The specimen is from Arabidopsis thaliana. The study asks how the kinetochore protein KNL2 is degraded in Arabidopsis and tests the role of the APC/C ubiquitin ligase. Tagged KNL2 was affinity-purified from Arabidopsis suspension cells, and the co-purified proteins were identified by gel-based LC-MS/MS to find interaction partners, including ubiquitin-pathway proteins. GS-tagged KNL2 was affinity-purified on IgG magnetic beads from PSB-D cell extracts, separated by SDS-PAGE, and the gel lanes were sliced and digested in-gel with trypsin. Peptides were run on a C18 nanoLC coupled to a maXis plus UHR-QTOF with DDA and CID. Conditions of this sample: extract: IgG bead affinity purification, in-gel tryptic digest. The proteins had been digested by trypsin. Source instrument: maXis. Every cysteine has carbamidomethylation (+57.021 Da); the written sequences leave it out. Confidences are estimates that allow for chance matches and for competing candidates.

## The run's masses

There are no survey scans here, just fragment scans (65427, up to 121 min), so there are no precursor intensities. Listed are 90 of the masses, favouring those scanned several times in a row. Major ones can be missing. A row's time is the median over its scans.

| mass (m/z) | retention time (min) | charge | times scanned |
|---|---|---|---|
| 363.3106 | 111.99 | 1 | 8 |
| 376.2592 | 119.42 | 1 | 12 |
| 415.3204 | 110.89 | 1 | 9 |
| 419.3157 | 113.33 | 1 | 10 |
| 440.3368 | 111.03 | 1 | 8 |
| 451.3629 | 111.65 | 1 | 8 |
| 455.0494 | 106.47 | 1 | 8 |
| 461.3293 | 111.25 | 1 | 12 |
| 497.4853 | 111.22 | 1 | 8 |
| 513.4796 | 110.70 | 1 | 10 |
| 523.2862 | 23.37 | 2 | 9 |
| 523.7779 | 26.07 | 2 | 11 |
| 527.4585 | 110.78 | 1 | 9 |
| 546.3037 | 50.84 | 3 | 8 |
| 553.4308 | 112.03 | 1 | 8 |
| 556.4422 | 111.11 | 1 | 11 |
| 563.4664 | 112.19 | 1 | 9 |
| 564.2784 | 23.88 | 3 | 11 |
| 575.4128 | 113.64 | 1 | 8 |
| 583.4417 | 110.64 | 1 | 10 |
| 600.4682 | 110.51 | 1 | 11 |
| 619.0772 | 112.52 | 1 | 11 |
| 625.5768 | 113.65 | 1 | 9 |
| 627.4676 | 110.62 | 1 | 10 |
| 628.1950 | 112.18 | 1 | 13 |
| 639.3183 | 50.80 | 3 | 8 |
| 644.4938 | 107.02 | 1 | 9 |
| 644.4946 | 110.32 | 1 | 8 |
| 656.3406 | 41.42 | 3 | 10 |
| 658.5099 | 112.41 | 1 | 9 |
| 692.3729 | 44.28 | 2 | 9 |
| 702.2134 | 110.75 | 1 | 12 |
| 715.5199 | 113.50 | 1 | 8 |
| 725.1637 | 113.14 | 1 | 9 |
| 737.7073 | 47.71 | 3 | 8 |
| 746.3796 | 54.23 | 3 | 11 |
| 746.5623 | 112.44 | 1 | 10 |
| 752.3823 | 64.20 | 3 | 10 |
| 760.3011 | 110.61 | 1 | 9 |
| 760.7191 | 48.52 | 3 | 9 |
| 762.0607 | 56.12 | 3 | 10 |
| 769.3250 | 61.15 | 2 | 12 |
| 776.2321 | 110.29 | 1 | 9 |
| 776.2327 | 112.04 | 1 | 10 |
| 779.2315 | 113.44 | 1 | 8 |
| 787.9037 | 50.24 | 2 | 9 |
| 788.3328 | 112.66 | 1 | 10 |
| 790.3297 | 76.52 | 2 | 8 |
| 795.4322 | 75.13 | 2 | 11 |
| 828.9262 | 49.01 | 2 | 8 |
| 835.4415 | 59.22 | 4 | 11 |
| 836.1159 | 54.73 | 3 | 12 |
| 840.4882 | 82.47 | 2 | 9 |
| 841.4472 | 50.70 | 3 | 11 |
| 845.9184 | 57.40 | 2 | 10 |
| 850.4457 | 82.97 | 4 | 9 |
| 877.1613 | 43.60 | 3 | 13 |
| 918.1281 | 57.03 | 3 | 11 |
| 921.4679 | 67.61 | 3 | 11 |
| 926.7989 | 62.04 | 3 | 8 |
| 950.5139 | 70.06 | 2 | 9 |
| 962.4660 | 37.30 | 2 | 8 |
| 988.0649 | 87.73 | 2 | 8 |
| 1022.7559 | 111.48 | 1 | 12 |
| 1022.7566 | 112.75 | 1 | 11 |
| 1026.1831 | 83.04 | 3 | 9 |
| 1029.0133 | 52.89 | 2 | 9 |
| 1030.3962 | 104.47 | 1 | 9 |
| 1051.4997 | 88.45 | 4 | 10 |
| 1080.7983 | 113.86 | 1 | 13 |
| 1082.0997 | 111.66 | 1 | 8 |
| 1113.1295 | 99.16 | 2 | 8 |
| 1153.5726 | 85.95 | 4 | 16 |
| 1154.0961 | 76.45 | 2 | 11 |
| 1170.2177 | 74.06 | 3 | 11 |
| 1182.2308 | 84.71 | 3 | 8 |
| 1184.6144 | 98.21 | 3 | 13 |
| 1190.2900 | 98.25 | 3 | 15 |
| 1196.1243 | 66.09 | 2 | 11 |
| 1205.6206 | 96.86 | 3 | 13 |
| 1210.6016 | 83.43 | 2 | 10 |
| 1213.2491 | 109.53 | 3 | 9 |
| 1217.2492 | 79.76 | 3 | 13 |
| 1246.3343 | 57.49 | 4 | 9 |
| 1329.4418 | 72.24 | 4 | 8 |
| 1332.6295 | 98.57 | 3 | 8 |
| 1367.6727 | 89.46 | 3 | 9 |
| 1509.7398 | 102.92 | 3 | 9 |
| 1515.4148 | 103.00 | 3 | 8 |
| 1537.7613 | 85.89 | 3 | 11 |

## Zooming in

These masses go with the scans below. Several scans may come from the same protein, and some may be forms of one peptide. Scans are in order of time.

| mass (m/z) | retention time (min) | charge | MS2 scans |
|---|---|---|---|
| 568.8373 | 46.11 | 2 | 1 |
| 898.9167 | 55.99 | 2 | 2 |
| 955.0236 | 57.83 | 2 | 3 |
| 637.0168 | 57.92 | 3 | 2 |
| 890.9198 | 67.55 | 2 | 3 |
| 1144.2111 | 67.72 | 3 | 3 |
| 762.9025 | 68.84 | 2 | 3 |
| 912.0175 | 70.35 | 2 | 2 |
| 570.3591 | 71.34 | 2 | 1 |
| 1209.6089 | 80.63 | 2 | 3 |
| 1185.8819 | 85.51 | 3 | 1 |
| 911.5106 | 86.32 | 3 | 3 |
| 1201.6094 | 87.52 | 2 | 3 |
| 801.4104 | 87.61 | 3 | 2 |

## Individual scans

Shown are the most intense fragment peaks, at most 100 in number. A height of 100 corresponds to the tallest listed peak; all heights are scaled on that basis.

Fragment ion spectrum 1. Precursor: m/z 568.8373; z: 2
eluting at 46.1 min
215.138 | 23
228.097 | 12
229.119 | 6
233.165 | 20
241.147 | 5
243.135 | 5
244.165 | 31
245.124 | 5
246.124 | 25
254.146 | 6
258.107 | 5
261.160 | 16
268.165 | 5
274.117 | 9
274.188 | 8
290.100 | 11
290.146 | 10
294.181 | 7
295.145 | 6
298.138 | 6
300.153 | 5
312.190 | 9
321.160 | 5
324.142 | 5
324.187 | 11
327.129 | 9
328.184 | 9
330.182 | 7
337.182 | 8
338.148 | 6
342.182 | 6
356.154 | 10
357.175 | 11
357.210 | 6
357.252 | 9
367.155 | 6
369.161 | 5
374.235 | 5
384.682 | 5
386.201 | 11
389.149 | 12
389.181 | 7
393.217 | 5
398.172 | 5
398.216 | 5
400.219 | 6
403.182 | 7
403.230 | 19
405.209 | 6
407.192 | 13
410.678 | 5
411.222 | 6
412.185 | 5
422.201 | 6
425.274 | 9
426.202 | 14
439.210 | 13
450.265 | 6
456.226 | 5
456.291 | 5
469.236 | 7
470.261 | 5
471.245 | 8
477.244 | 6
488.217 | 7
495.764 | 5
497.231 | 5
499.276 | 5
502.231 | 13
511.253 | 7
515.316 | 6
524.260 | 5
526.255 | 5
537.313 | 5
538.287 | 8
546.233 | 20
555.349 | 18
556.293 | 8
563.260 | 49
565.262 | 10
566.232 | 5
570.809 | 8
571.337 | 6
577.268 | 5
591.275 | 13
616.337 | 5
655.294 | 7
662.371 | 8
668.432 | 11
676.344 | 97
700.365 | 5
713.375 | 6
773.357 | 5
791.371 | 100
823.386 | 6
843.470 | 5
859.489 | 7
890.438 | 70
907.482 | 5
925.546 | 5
Fragment annotation: 244.165 = y2; 357.252 = y3; 555.349 = y5; 668.432 = y6; 228.097 = b2; 356.154 = b3; 469.236 = b4; 338.148 = b3-H2O
Candidates, best first:
1. [Acetyl]-ANQILPTIPK (35%)
Protein: Coatomer subunit beta'-3 (At3g15980, Q8L828), if the peptide is right

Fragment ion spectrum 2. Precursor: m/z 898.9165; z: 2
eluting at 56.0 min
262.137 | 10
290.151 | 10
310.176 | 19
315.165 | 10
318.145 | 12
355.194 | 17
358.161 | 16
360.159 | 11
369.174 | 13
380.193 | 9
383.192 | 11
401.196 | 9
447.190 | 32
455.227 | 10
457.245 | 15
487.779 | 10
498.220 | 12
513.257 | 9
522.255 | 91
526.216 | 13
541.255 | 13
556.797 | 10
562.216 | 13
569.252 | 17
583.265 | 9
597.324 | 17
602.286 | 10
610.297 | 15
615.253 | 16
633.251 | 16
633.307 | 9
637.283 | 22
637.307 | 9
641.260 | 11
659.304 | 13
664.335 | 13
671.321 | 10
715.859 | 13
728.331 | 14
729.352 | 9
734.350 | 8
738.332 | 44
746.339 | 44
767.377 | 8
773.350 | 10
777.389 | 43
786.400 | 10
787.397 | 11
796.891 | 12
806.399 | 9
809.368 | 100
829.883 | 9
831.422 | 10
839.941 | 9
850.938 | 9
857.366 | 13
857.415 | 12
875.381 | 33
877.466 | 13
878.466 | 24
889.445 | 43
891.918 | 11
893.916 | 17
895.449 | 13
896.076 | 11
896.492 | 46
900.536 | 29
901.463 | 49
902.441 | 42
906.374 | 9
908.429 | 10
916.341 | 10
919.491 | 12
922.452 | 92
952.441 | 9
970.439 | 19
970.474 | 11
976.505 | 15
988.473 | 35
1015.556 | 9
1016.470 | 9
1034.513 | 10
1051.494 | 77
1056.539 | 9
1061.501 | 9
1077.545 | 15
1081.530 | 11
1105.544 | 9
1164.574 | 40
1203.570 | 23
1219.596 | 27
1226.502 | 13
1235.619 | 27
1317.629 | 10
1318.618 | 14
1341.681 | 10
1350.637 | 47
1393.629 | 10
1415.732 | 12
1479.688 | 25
Fragment annotation: 310.176 = y2; 522.255 = y4; 637.283 = y5; 738.332 = y6; 809.368 = y7; 922.452 = y8; 1051.494 = y9; 1164.574 = y10; 1235.619 = y11; 1350.637 = y12; 1479.688 = y13; 796.891 = y14^2; 318.145 = b3; 447.190 = b4; 562.216 = b5; 633.251 = b6; 746.339 = b7; 875.381 = b8; 988.473 = b9; 383.192 = b4-CH4SO; 498.220 = b5-CH4SO; 569.252 = b6-CH4SO; 615.253 = b6-H2O; 728.331 = b7-H2O; 857.366 = b8-H2O; 290.151 = a3; 358.161 = internal IED
Candidates, best first:
1. GM[Oxidation]IEDALEIATDPDYK (99%)
Protein: Coatomer subunit beta'-3 (At3g15980, Q8L828)

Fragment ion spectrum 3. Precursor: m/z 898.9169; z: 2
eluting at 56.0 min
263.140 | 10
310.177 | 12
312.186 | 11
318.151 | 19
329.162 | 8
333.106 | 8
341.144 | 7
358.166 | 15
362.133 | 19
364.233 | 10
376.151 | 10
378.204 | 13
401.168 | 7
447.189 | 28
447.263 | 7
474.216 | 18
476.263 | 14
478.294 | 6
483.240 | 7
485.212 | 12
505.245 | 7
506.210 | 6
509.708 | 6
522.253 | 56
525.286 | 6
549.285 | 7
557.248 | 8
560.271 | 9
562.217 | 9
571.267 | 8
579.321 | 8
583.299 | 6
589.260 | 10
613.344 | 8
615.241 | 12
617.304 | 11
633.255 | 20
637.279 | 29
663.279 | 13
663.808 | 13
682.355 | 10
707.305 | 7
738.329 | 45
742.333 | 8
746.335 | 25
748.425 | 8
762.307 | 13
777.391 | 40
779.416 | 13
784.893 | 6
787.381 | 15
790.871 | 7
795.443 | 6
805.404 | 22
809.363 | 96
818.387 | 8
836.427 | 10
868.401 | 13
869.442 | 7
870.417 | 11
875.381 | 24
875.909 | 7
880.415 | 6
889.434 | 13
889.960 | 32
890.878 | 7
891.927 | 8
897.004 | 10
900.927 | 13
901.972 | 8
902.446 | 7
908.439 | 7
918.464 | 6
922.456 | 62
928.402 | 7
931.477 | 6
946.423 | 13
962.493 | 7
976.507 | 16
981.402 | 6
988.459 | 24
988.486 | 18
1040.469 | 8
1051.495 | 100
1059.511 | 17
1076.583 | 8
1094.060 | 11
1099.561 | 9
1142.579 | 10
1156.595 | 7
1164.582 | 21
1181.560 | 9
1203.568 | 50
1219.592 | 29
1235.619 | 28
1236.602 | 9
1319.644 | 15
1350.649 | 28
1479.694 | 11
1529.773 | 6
Same precursor as scan 2 and at about the same time. Shared peaks include that scan's y6, y7, y8, y9, y10, y11, y12 and y13.
Fragment annotation: 310.177 = y2; 522.253 = y4; 637.279 = y5; 738.329 = y6; 809.363 = y7; 922.456 = y8; 1051.495 = y9; 1164.582 = y10; 1235.619 = y11; 1350.649 = y12; 1479.694 = y13; 870.417 = y15^2; 318.151 = b3; 447.189 = b4; 562.217 = b5; 633.255 = b6; 746.335 = b7; 875.381 = b8; 988.459 = b9; 1059.511 = b10; 615.241 = b6-H2O; 376.151 = internal PDY
Candidates, best first:
1. GM[Oxidation]IEDALEIATDPDYK (99%)
Protein: Coatomer subunit beta'-3 (At3g15980, Q8L828)

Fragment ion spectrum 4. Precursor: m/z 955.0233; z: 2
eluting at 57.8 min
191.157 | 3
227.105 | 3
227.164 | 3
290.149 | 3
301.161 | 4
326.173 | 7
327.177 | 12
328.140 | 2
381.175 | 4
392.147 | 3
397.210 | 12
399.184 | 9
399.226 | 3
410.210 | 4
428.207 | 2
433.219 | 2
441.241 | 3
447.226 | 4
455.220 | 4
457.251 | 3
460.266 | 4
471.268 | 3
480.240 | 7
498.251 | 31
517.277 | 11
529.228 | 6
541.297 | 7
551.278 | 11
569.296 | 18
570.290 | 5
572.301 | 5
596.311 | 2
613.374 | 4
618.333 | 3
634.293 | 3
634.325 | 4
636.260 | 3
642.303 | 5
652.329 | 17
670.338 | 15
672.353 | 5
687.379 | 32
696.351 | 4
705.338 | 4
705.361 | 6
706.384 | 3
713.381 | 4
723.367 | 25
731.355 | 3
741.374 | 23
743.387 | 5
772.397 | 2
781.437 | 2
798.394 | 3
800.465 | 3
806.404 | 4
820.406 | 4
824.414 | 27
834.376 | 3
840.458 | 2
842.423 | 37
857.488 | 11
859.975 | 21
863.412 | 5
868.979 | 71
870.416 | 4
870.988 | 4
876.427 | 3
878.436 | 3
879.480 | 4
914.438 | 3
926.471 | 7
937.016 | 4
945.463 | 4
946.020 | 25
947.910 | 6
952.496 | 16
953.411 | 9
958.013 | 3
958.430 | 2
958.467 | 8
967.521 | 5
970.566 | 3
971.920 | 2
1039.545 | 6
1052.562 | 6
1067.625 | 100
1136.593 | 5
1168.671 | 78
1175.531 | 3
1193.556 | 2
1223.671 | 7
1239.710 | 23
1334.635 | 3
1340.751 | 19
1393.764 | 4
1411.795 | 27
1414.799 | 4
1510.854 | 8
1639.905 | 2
Fragment annotation: 290.149 = y2; 517.277 = y5; 687.379 = y7; 800.465 = y8; 857.488 = y9; 970.566 = y10; 1067.625 = y11; 1168.671 = y12; 1239.710 = y13; 1340.751 = y14; 1411.795 = y15; 1510.854 = y16; 1639.905 = y17; 868.979 = y18^2; 399.184 = b4; 498.251 = b5; 569.296 = b6; 670.338 = b7; 741.374 = b8; 842.423 = b9; 1052.562 = b11; 840.458 = y9-NH3; 1393.764 = y15-H2O; 859.975 = y18-H2O^2; 381.175 = b4-H2O; 480.240 = b5-H2O; 551.278 = b6-H2O; 652.329 = b7-H2O; 723.367 = b8-H2O; 824.414 = b9-H2O; 541.297 = a6; 713.381 = a8; 946.020 = p-H2O^2; 227.105 = internal PE; 326.173 = internal PEV; 397.210 = internal PEVA
Candidates, best first:
1. ATPEVATATPLGLGLGGLDR (99%)
Protein: Ubiquitin-like domain-containing protein (Q9FH07)

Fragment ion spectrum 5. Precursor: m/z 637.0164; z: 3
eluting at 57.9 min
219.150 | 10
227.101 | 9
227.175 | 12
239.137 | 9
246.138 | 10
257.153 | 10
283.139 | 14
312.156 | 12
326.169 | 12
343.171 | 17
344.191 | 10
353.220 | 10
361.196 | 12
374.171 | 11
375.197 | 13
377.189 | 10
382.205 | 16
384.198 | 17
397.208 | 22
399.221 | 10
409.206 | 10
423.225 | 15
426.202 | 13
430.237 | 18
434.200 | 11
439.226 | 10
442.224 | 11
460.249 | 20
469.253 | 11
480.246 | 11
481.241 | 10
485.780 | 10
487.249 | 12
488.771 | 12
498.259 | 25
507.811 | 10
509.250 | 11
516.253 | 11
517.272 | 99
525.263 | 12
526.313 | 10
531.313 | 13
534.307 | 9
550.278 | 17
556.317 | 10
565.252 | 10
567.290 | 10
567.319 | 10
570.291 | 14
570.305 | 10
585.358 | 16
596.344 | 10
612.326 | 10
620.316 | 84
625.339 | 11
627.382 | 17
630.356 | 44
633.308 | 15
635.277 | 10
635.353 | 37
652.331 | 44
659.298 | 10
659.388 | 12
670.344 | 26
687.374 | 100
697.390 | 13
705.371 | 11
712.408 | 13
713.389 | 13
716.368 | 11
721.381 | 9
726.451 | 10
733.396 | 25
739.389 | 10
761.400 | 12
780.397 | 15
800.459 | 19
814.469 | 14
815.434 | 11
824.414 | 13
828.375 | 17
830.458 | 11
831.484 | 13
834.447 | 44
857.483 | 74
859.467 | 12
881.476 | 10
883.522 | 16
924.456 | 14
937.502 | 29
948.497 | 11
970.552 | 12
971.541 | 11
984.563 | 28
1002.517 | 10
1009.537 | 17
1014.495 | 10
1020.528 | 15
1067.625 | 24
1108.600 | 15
The same neutral mass as scan 4, in a different charge state and at about the same time. The peaks in common include scan 4's b5, b7, y5, y7, y8, y9, y10 and y11.
Fragment annotation: 460.249 = y4; 517.272 = y5; 630.356 = y6; 687.374 = y7; 344.191 = y7^2; 800.459 = y8; 857.483 = y9; 970.552 = y10; 485.780 = y10^2; 1067.625 = y11; 534.307 = y11^2; 498.259 = b5; 670.344 = b7; 697.390 = y15-H2O^2; 480.246 = b5-H2O; 652.331 = b7-H2O; 824.414 = b9-H2O; 326.169 = internal PEV; 397.208 = internal PEVA
Candidates, best first:
1. ATPEVATATPLGLGLGGLDR (99%)
Protein: Ubiquitin-like domain-containing protein (Q9FH07)

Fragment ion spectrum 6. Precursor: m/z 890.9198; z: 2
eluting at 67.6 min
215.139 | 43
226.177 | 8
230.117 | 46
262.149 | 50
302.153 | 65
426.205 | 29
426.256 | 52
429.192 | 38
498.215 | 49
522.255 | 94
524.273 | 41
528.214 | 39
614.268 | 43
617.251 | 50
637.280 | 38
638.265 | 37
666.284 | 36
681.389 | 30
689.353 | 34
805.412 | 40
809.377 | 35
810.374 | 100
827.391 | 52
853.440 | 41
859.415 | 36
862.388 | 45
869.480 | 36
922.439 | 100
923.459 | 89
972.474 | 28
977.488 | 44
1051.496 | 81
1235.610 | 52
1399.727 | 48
Compared with scan 2, the neutral mass is about 15.99 Da lighter. Recurring here: that scan's y4, y5, y7, y8, y9 and y11. Shifted by that mass: that scan's b3 to 302.153, b6 to 617.251, b9 to 972.474.
Fragment annotation: 522.255 = y4; 637.280 = y5; 809.377 = y7; 922.439 = y8; 1051.496 = y9; 1235.610 = y11; 302.153 = b3; 617.251 = b6; 972.474 = b9; 528.214 = b5-H2O
Candidates, best first:
1. GMIEDALEIATDPDYK (99%)
Protein: Coatomer subunit beta'-3 (At3g15980, Q8L828)

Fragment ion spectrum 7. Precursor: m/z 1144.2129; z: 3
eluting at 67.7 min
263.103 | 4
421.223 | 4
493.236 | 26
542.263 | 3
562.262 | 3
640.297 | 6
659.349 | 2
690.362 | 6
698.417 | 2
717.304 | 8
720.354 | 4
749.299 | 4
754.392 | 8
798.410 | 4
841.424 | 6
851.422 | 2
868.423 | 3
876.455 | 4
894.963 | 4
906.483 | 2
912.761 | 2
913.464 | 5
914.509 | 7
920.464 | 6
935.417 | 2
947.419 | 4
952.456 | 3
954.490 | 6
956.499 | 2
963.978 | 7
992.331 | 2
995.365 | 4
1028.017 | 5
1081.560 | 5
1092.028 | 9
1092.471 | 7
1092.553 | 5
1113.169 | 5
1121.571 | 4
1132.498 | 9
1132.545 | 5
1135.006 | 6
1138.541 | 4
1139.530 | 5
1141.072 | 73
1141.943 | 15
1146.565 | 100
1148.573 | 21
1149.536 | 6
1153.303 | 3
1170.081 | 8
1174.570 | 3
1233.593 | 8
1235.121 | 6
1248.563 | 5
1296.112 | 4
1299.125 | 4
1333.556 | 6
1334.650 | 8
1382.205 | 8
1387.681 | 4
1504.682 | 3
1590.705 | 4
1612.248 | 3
Fragment annotation: 493.236 = y5; 640.297 = y6; 1081.560 = y10; 754.392 = y14^2; 920.464 = y18^2; 963.978 = y19^2; 1028.017 = y20^2; 1092.028 = y21^2; 1170.081 = y23^2; 749.299 = b8; 1092.471 = b11; 1248.563 = b13; 1504.682 = b15; 868.423 = y17-NH3^2; 1132.545 = y22-H2O^2; 1138.541 = p-NH3^3
Candidates, best first:
1. TEDSGTSATLEGVQQSSGTSGQQLLQSLFSGSSR (90%)
Protein: Ubiquitin-like domain-containing protein (Q9FH07)

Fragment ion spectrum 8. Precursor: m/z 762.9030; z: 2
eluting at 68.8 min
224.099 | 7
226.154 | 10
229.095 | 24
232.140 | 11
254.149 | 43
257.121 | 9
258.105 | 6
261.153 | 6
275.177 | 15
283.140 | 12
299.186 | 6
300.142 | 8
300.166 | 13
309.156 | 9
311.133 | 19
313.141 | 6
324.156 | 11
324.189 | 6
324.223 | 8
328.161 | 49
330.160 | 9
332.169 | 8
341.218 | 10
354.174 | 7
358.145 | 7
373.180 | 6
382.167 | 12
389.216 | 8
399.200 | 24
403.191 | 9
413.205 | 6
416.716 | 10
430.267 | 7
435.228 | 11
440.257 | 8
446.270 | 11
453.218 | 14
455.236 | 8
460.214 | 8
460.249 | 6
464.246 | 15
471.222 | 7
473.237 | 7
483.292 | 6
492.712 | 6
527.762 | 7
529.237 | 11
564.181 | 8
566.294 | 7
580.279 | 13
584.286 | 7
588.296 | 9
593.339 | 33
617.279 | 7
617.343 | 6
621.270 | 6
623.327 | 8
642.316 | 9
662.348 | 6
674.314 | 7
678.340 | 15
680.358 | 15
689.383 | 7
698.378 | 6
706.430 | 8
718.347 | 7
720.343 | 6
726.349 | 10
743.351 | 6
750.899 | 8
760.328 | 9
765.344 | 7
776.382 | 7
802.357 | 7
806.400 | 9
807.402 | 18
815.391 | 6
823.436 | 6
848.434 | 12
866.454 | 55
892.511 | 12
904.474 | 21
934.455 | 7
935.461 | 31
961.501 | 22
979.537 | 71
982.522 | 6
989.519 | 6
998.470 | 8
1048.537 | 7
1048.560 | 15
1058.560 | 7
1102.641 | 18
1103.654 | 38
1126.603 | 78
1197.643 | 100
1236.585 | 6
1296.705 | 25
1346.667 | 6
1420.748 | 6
Fragment annotation: 232.140 = y2; 446.270 = y4; 593.339 = y5; 706.430 = y6; 866.454 = y7; 979.537 = y8; 1126.603 = y9; 1197.643 = y10; 1296.705 = y11; 229.095 = b2; 328.161 = b3; 399.200 = b4; 848.434 = y7-H2O; 311.133 = b3-NH3; 382.167 = b4-NH3; 529.237 = b5-NH3; 642.316 = b6-NH3; 802.357 = b7-NH3; 300.166 = a3
Candidates, best first:
1. NNVAFLCLFTLGR (99%)
Protein: Coatomer subunit beta'-3 (At3g15980, Q8L828)

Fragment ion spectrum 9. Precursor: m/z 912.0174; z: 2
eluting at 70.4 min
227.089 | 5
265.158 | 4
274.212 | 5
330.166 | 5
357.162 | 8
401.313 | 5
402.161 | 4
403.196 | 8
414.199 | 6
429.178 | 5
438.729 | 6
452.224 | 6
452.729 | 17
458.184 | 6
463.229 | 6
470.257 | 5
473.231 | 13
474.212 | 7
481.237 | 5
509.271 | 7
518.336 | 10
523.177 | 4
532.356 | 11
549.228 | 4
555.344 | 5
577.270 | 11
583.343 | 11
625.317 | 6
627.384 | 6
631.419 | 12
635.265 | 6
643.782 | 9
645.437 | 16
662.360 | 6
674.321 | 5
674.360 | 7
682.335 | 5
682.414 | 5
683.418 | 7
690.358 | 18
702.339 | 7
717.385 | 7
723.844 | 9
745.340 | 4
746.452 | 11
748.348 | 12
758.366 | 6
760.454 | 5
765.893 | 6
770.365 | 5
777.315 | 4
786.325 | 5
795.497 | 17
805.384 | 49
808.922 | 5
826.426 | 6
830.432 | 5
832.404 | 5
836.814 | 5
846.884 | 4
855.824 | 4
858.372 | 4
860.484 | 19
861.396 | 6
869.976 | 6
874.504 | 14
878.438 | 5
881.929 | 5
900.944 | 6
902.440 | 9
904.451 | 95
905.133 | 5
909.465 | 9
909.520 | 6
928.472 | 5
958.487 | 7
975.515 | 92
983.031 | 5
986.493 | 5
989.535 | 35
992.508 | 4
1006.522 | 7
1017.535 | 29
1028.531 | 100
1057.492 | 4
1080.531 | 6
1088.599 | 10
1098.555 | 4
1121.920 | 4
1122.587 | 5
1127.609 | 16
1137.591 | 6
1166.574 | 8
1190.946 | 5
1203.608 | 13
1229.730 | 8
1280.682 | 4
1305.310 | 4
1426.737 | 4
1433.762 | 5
Fragment annotation: 1028.531 = y10; 1127.609 = y11; 1426.737 = y14; 583.343 = b6; 795.497 = b8; 555.344 = a6
Candidates, best first:
1. LGLIDALVPPGDVLSTSR (60%)
Protein: Peroxisomal fatty acid beta-oxidation multifunctional protein AIM1 (AIM1, Q9ZPI6), if the peptide is right

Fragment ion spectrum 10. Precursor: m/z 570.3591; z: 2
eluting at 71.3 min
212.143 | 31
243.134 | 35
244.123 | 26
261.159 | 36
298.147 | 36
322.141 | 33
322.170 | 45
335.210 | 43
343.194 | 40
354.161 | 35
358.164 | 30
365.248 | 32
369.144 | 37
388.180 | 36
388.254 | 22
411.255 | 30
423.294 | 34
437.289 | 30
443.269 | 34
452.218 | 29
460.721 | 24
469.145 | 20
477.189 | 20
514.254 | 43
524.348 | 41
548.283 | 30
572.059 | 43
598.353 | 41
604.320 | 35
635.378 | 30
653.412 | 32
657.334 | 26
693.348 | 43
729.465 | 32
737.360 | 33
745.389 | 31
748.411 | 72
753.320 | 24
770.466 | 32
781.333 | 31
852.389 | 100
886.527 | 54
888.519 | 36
Fragment annotation: -
Candidates, best first: unidentified

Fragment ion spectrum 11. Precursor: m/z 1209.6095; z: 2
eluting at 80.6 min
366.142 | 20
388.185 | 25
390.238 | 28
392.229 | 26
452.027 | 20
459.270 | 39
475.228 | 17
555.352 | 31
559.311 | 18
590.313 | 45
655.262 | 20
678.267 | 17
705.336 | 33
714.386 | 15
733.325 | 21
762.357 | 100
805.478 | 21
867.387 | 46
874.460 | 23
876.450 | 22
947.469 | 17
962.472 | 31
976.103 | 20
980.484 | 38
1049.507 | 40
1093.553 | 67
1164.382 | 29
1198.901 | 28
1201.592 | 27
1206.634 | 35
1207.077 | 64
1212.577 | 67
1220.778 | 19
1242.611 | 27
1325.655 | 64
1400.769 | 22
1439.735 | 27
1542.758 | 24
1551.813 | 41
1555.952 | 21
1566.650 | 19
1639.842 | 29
Fragment annotation: 390.238 = y4; 590.313 = y6; 705.336 = y7; 762.357 = y8; 962.472 = y10; 1049.507 = y11; 1212.577 = y12; 1325.655 = y13; 1551.813 = y15; 867.387 = b8; 980.484 = b9; 1093.553 = b10; 1206.634 = b11
Candidates, best first:
1. YAM[Oxidation]DLSGLLLLYSSLGDAEGVSK (90%)
Protein: Coatomer subunit beta'-3 (At3g15980, Q8L828)

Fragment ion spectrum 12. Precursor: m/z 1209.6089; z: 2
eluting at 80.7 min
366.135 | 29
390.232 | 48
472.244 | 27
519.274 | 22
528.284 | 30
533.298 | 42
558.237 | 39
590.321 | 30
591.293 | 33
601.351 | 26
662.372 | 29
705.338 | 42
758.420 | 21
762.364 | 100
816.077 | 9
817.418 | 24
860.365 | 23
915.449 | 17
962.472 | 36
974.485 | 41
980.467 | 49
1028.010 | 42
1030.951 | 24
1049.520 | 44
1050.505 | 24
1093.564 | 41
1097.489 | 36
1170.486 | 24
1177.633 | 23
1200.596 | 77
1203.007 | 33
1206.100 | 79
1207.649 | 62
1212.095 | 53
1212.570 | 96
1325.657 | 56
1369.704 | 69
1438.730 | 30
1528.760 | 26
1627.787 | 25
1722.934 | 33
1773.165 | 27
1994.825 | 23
The same precursor as scan 11 and at about the same time. The peaks in common include scan 11's y4, y6, y7, y8, y10, y11, y12 and y13.
Fragment annotation: 390.232 = y4; 519.274 = y5; 590.321 = y6; 705.338 = y7; 762.364 = y8; 962.472 = y10; 1049.520 = y11; 1212.570 = y12; 1325.657 = y13; 1438.730 = y14; 980.467 = b9; 1093.564 = b10; 1369.704 = b12; 1200.596 = p-H2O^2
Candidates, best first:
1. YAM[Oxidation]DLSGLLLLYSSLGDAEGVSK (90%)
Protein: Coatomer subunit beta'-3 (At3g15980, Q8L828)

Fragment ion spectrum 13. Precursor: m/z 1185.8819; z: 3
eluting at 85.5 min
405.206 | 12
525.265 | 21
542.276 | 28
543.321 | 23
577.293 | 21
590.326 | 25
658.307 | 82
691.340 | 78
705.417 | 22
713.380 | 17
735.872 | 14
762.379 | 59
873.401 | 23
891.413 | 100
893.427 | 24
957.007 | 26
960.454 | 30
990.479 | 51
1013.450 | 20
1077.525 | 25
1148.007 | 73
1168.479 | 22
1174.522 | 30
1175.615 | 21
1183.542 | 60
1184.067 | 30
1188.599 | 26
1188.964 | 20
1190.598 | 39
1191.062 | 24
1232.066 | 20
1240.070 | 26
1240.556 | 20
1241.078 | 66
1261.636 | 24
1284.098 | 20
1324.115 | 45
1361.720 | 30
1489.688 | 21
Fragment annotation: 405.206 = y3; 577.293 = y5; 691.340 = y6; 762.379 = y7; 891.413 = y8; 990.479 = y9; 1077.525 = y10; 1190.598 = y11; 1261.636 = y12; 658.307 = b7; 1013.450 = b10; 873.401 = y8-H2O; 735.872 = y14-H2O^2; 525.265 = b6-H2O
Candidates, best first:
1. AAESLADPEEYSNLFEDWQVALSVEANTAETR (90%)
Protein: Coatomer subunit beta'-3 (At3g15980, Q8L828)

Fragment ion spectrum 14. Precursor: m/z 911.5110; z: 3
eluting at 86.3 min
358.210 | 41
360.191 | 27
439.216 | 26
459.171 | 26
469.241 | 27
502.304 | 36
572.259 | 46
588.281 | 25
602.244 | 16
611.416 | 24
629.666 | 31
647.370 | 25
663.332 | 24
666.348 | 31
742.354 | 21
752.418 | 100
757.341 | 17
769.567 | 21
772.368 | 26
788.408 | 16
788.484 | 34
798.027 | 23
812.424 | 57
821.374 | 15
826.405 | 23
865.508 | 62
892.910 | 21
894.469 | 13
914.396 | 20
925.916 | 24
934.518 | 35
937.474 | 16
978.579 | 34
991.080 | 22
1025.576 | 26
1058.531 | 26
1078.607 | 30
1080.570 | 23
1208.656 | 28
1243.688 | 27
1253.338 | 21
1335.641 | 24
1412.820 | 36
Fragment annotation: 439.216 = y3; 752.418 = y6; 865.508 = y7; 978.579 = y8; 1412.820 = y12; 934.518 = b16^2; 647.370 = y5-H2O; 358.210 = b3-H2O; 812.424 = b14-H2O^2; 1025.576 = b18-H2O^2
Candidates, best first:
1. VYLVDKEFNVIGYTLLLSLIEYK (60%)
Protein: Coatomer subunit beta'-3 (At3g15980, Q8L828), if the peptide is right

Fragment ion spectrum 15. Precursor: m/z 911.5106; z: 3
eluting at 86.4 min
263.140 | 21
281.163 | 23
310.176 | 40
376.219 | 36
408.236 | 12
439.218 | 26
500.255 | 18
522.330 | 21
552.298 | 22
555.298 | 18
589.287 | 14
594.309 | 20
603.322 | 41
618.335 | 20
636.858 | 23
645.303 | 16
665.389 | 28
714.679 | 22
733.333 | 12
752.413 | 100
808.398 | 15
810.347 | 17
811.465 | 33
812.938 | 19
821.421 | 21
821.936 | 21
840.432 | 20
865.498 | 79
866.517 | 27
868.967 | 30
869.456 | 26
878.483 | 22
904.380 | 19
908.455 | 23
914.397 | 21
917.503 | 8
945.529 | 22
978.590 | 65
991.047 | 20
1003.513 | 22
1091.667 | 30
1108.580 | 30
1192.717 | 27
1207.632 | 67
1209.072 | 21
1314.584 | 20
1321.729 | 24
Fragment annotation: 310.176 = y2; 439.218 = y3; 552.298 = y4; 665.389 = y5; 752.413 = y6; 865.498 = y7; 978.590 = y8; 1091.667 = y9; 1192.717 = y10; 878.483 = y22^3; 263.140 = b2; 376.219 = b3; 1108.580 = b9; 1207.632 = b10; 821.421 = b14^2; 991.047 = b17^2; 868.967 = b15-H2O^2; 869.456 = b15-NH3^2
Candidates, best first:
1. VYLVDKEFNVIGYTLLLSLIEYK (99%)
Protein: Coatomer subunit beta'-3 (At3g15980, Q8L828)

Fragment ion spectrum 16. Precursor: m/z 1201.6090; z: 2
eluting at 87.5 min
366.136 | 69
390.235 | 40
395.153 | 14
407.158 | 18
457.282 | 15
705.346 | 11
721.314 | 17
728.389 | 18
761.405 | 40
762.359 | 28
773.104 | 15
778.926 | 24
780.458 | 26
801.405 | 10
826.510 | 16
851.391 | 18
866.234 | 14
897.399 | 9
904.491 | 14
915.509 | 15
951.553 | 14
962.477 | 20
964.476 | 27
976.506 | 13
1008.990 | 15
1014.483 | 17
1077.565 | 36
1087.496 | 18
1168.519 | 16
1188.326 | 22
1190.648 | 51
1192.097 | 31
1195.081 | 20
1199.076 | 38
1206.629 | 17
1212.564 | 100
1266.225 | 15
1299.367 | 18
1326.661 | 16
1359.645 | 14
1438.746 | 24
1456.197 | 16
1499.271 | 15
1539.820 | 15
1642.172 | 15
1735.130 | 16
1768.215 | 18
Compared with scan 12, this peptide measures about 16.00 Da lighter. The peaks in common include scan 12's y4, y7, y8, y10, y12 and y14. Shifted by that mass: scan 12's b9 to 964.476, b10 to 1077.565.
Fragment annotation: 390.235 = y4; 705.346 = y7; 762.359 = y8; 962.477 = y10; 1212.564 = y12; 1438.746 = y14; 851.391 = b8; 964.476 = b9; 1077.565 = b10; 1190.648 = b11
Candidates, best first:
1. YAMDLSGLLLLYSSLGDAEGVSK (90%)
Protein: Coatomer subunit beta'-3 (At3g15980, Q8L828)

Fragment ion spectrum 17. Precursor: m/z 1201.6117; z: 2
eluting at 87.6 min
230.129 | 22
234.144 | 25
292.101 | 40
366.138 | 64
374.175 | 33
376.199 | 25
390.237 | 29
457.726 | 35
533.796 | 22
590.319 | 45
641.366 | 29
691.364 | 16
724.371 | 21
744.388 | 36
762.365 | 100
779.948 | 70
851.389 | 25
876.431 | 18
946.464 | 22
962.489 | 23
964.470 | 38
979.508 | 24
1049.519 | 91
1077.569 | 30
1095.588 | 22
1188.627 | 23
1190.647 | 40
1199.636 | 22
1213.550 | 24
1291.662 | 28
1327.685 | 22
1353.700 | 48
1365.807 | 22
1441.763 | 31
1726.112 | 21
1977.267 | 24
The same precursor as scan 16 and at about the same time. Shared peaks include scan 16's b8, b9, b10, b11, y4, y8 and y10.
Fragment annotation: 234.144 = y2; 390.237 = y4; 590.319 = y6; 762.365 = y8; 962.489 = y10; 1049.519 = y11; 851.389 = b8; 964.470 = b9; 1077.569 = b10; 1190.647 = b11; 1353.700 = b12; 946.464 = b9-H2O
Candidates, best first:
1. YAMDLSGLLLLYSSLGDAEGVSK (90%)
Protein: Coatomer subunit beta'-3 (At3g15980, Q8L828)

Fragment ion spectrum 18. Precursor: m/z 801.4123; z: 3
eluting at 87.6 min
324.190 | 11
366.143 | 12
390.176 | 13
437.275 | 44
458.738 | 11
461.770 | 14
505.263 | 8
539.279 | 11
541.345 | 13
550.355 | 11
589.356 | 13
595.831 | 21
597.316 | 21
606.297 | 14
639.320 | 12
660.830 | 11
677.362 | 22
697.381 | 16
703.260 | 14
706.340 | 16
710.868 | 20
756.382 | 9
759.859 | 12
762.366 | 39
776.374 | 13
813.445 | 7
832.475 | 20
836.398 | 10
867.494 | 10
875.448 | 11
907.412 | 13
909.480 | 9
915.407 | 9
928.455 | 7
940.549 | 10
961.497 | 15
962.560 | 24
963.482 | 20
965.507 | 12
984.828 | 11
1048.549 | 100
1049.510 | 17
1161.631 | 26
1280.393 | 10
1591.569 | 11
Fragment annotation: 762.366 = y8; 875.448 = y9; 1049.510 = y11; 366.143 = b3; 710.868 = y14-H2O^2
Candidates, best first:
1. YAMDLSGLLLLYSSLGDAEGVSK (60%)
Protein: Coatomer subunit beta'-3 (At3g15980, Q8L828), if the peptide is right

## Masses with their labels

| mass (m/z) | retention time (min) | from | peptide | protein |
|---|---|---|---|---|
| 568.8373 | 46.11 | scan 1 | [Acetyl]-ANQILPTIPK (only a guess) | At3g15980, if the peptide is right |
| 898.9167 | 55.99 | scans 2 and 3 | GM[Oxidation]IEDALEIATDPDYK | At3g15980 |
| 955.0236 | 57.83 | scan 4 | ATPEVATATPLGLGLGGLDR | Ubiquitin-like domain-containing protein (Q9FH07) |
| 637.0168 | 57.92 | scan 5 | ATPEVATATPLGLGLGGLDR | Ubiquitin-like domain-containing protein (Q9FH07) |
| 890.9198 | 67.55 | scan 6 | GMIEDALEIATDPDYK | At3g15980 |
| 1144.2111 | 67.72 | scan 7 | TEDSGTSATLEGVQQSSGTSGQQLLQSLFSGSSR | Ubiquitin-like domain-containing protein (Q9FH07) |
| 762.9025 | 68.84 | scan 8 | NNVAFLCLFTLGR | At3g15980 |
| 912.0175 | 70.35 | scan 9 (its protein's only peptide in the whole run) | LGLIDALVPPGDVLSTSR (uncertain) | AIM1, if the peptide is right (rests on one peptide) |
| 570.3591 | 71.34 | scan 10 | no label | - |
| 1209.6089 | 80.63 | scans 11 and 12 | YAM[Oxidation]DLSGLLLLYSSLGDAEGVSK | At3g15980 |
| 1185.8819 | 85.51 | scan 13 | AAESLADPEEYSNLFEDWQVALSVEANTAETR | At3g15980 |
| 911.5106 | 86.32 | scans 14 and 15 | VYLVDKEFNVIGYTLLLSLIEYK | At3g15980 |
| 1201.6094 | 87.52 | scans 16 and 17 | YAMDLSGLLLLYSSLGDAEGVSK | At3g15980 |
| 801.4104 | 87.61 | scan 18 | YAMDLSGLLLLYSSLGDAEGVSK (uncertain) | At3g15980, if the peptide is right |

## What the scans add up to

- Scans 2, 3, 6, 8, 11, 12, 13, 15, 16 and 17: 5 peptides of Coatomer subunit beta'-3 (At3g15980, Q8L828). These scans cover residues 574-596, 630-645, 693-715, 726-738 and 785-816 of its 909 residues. Scans 1, 14 and 18 may belong here too.
- Scans 4, 5 and 7: 2 peptides of Ubiquitin-like domain-containing protein (Q9FH07). These scans cover residues 639-658 and 671-704 of its 902 residues.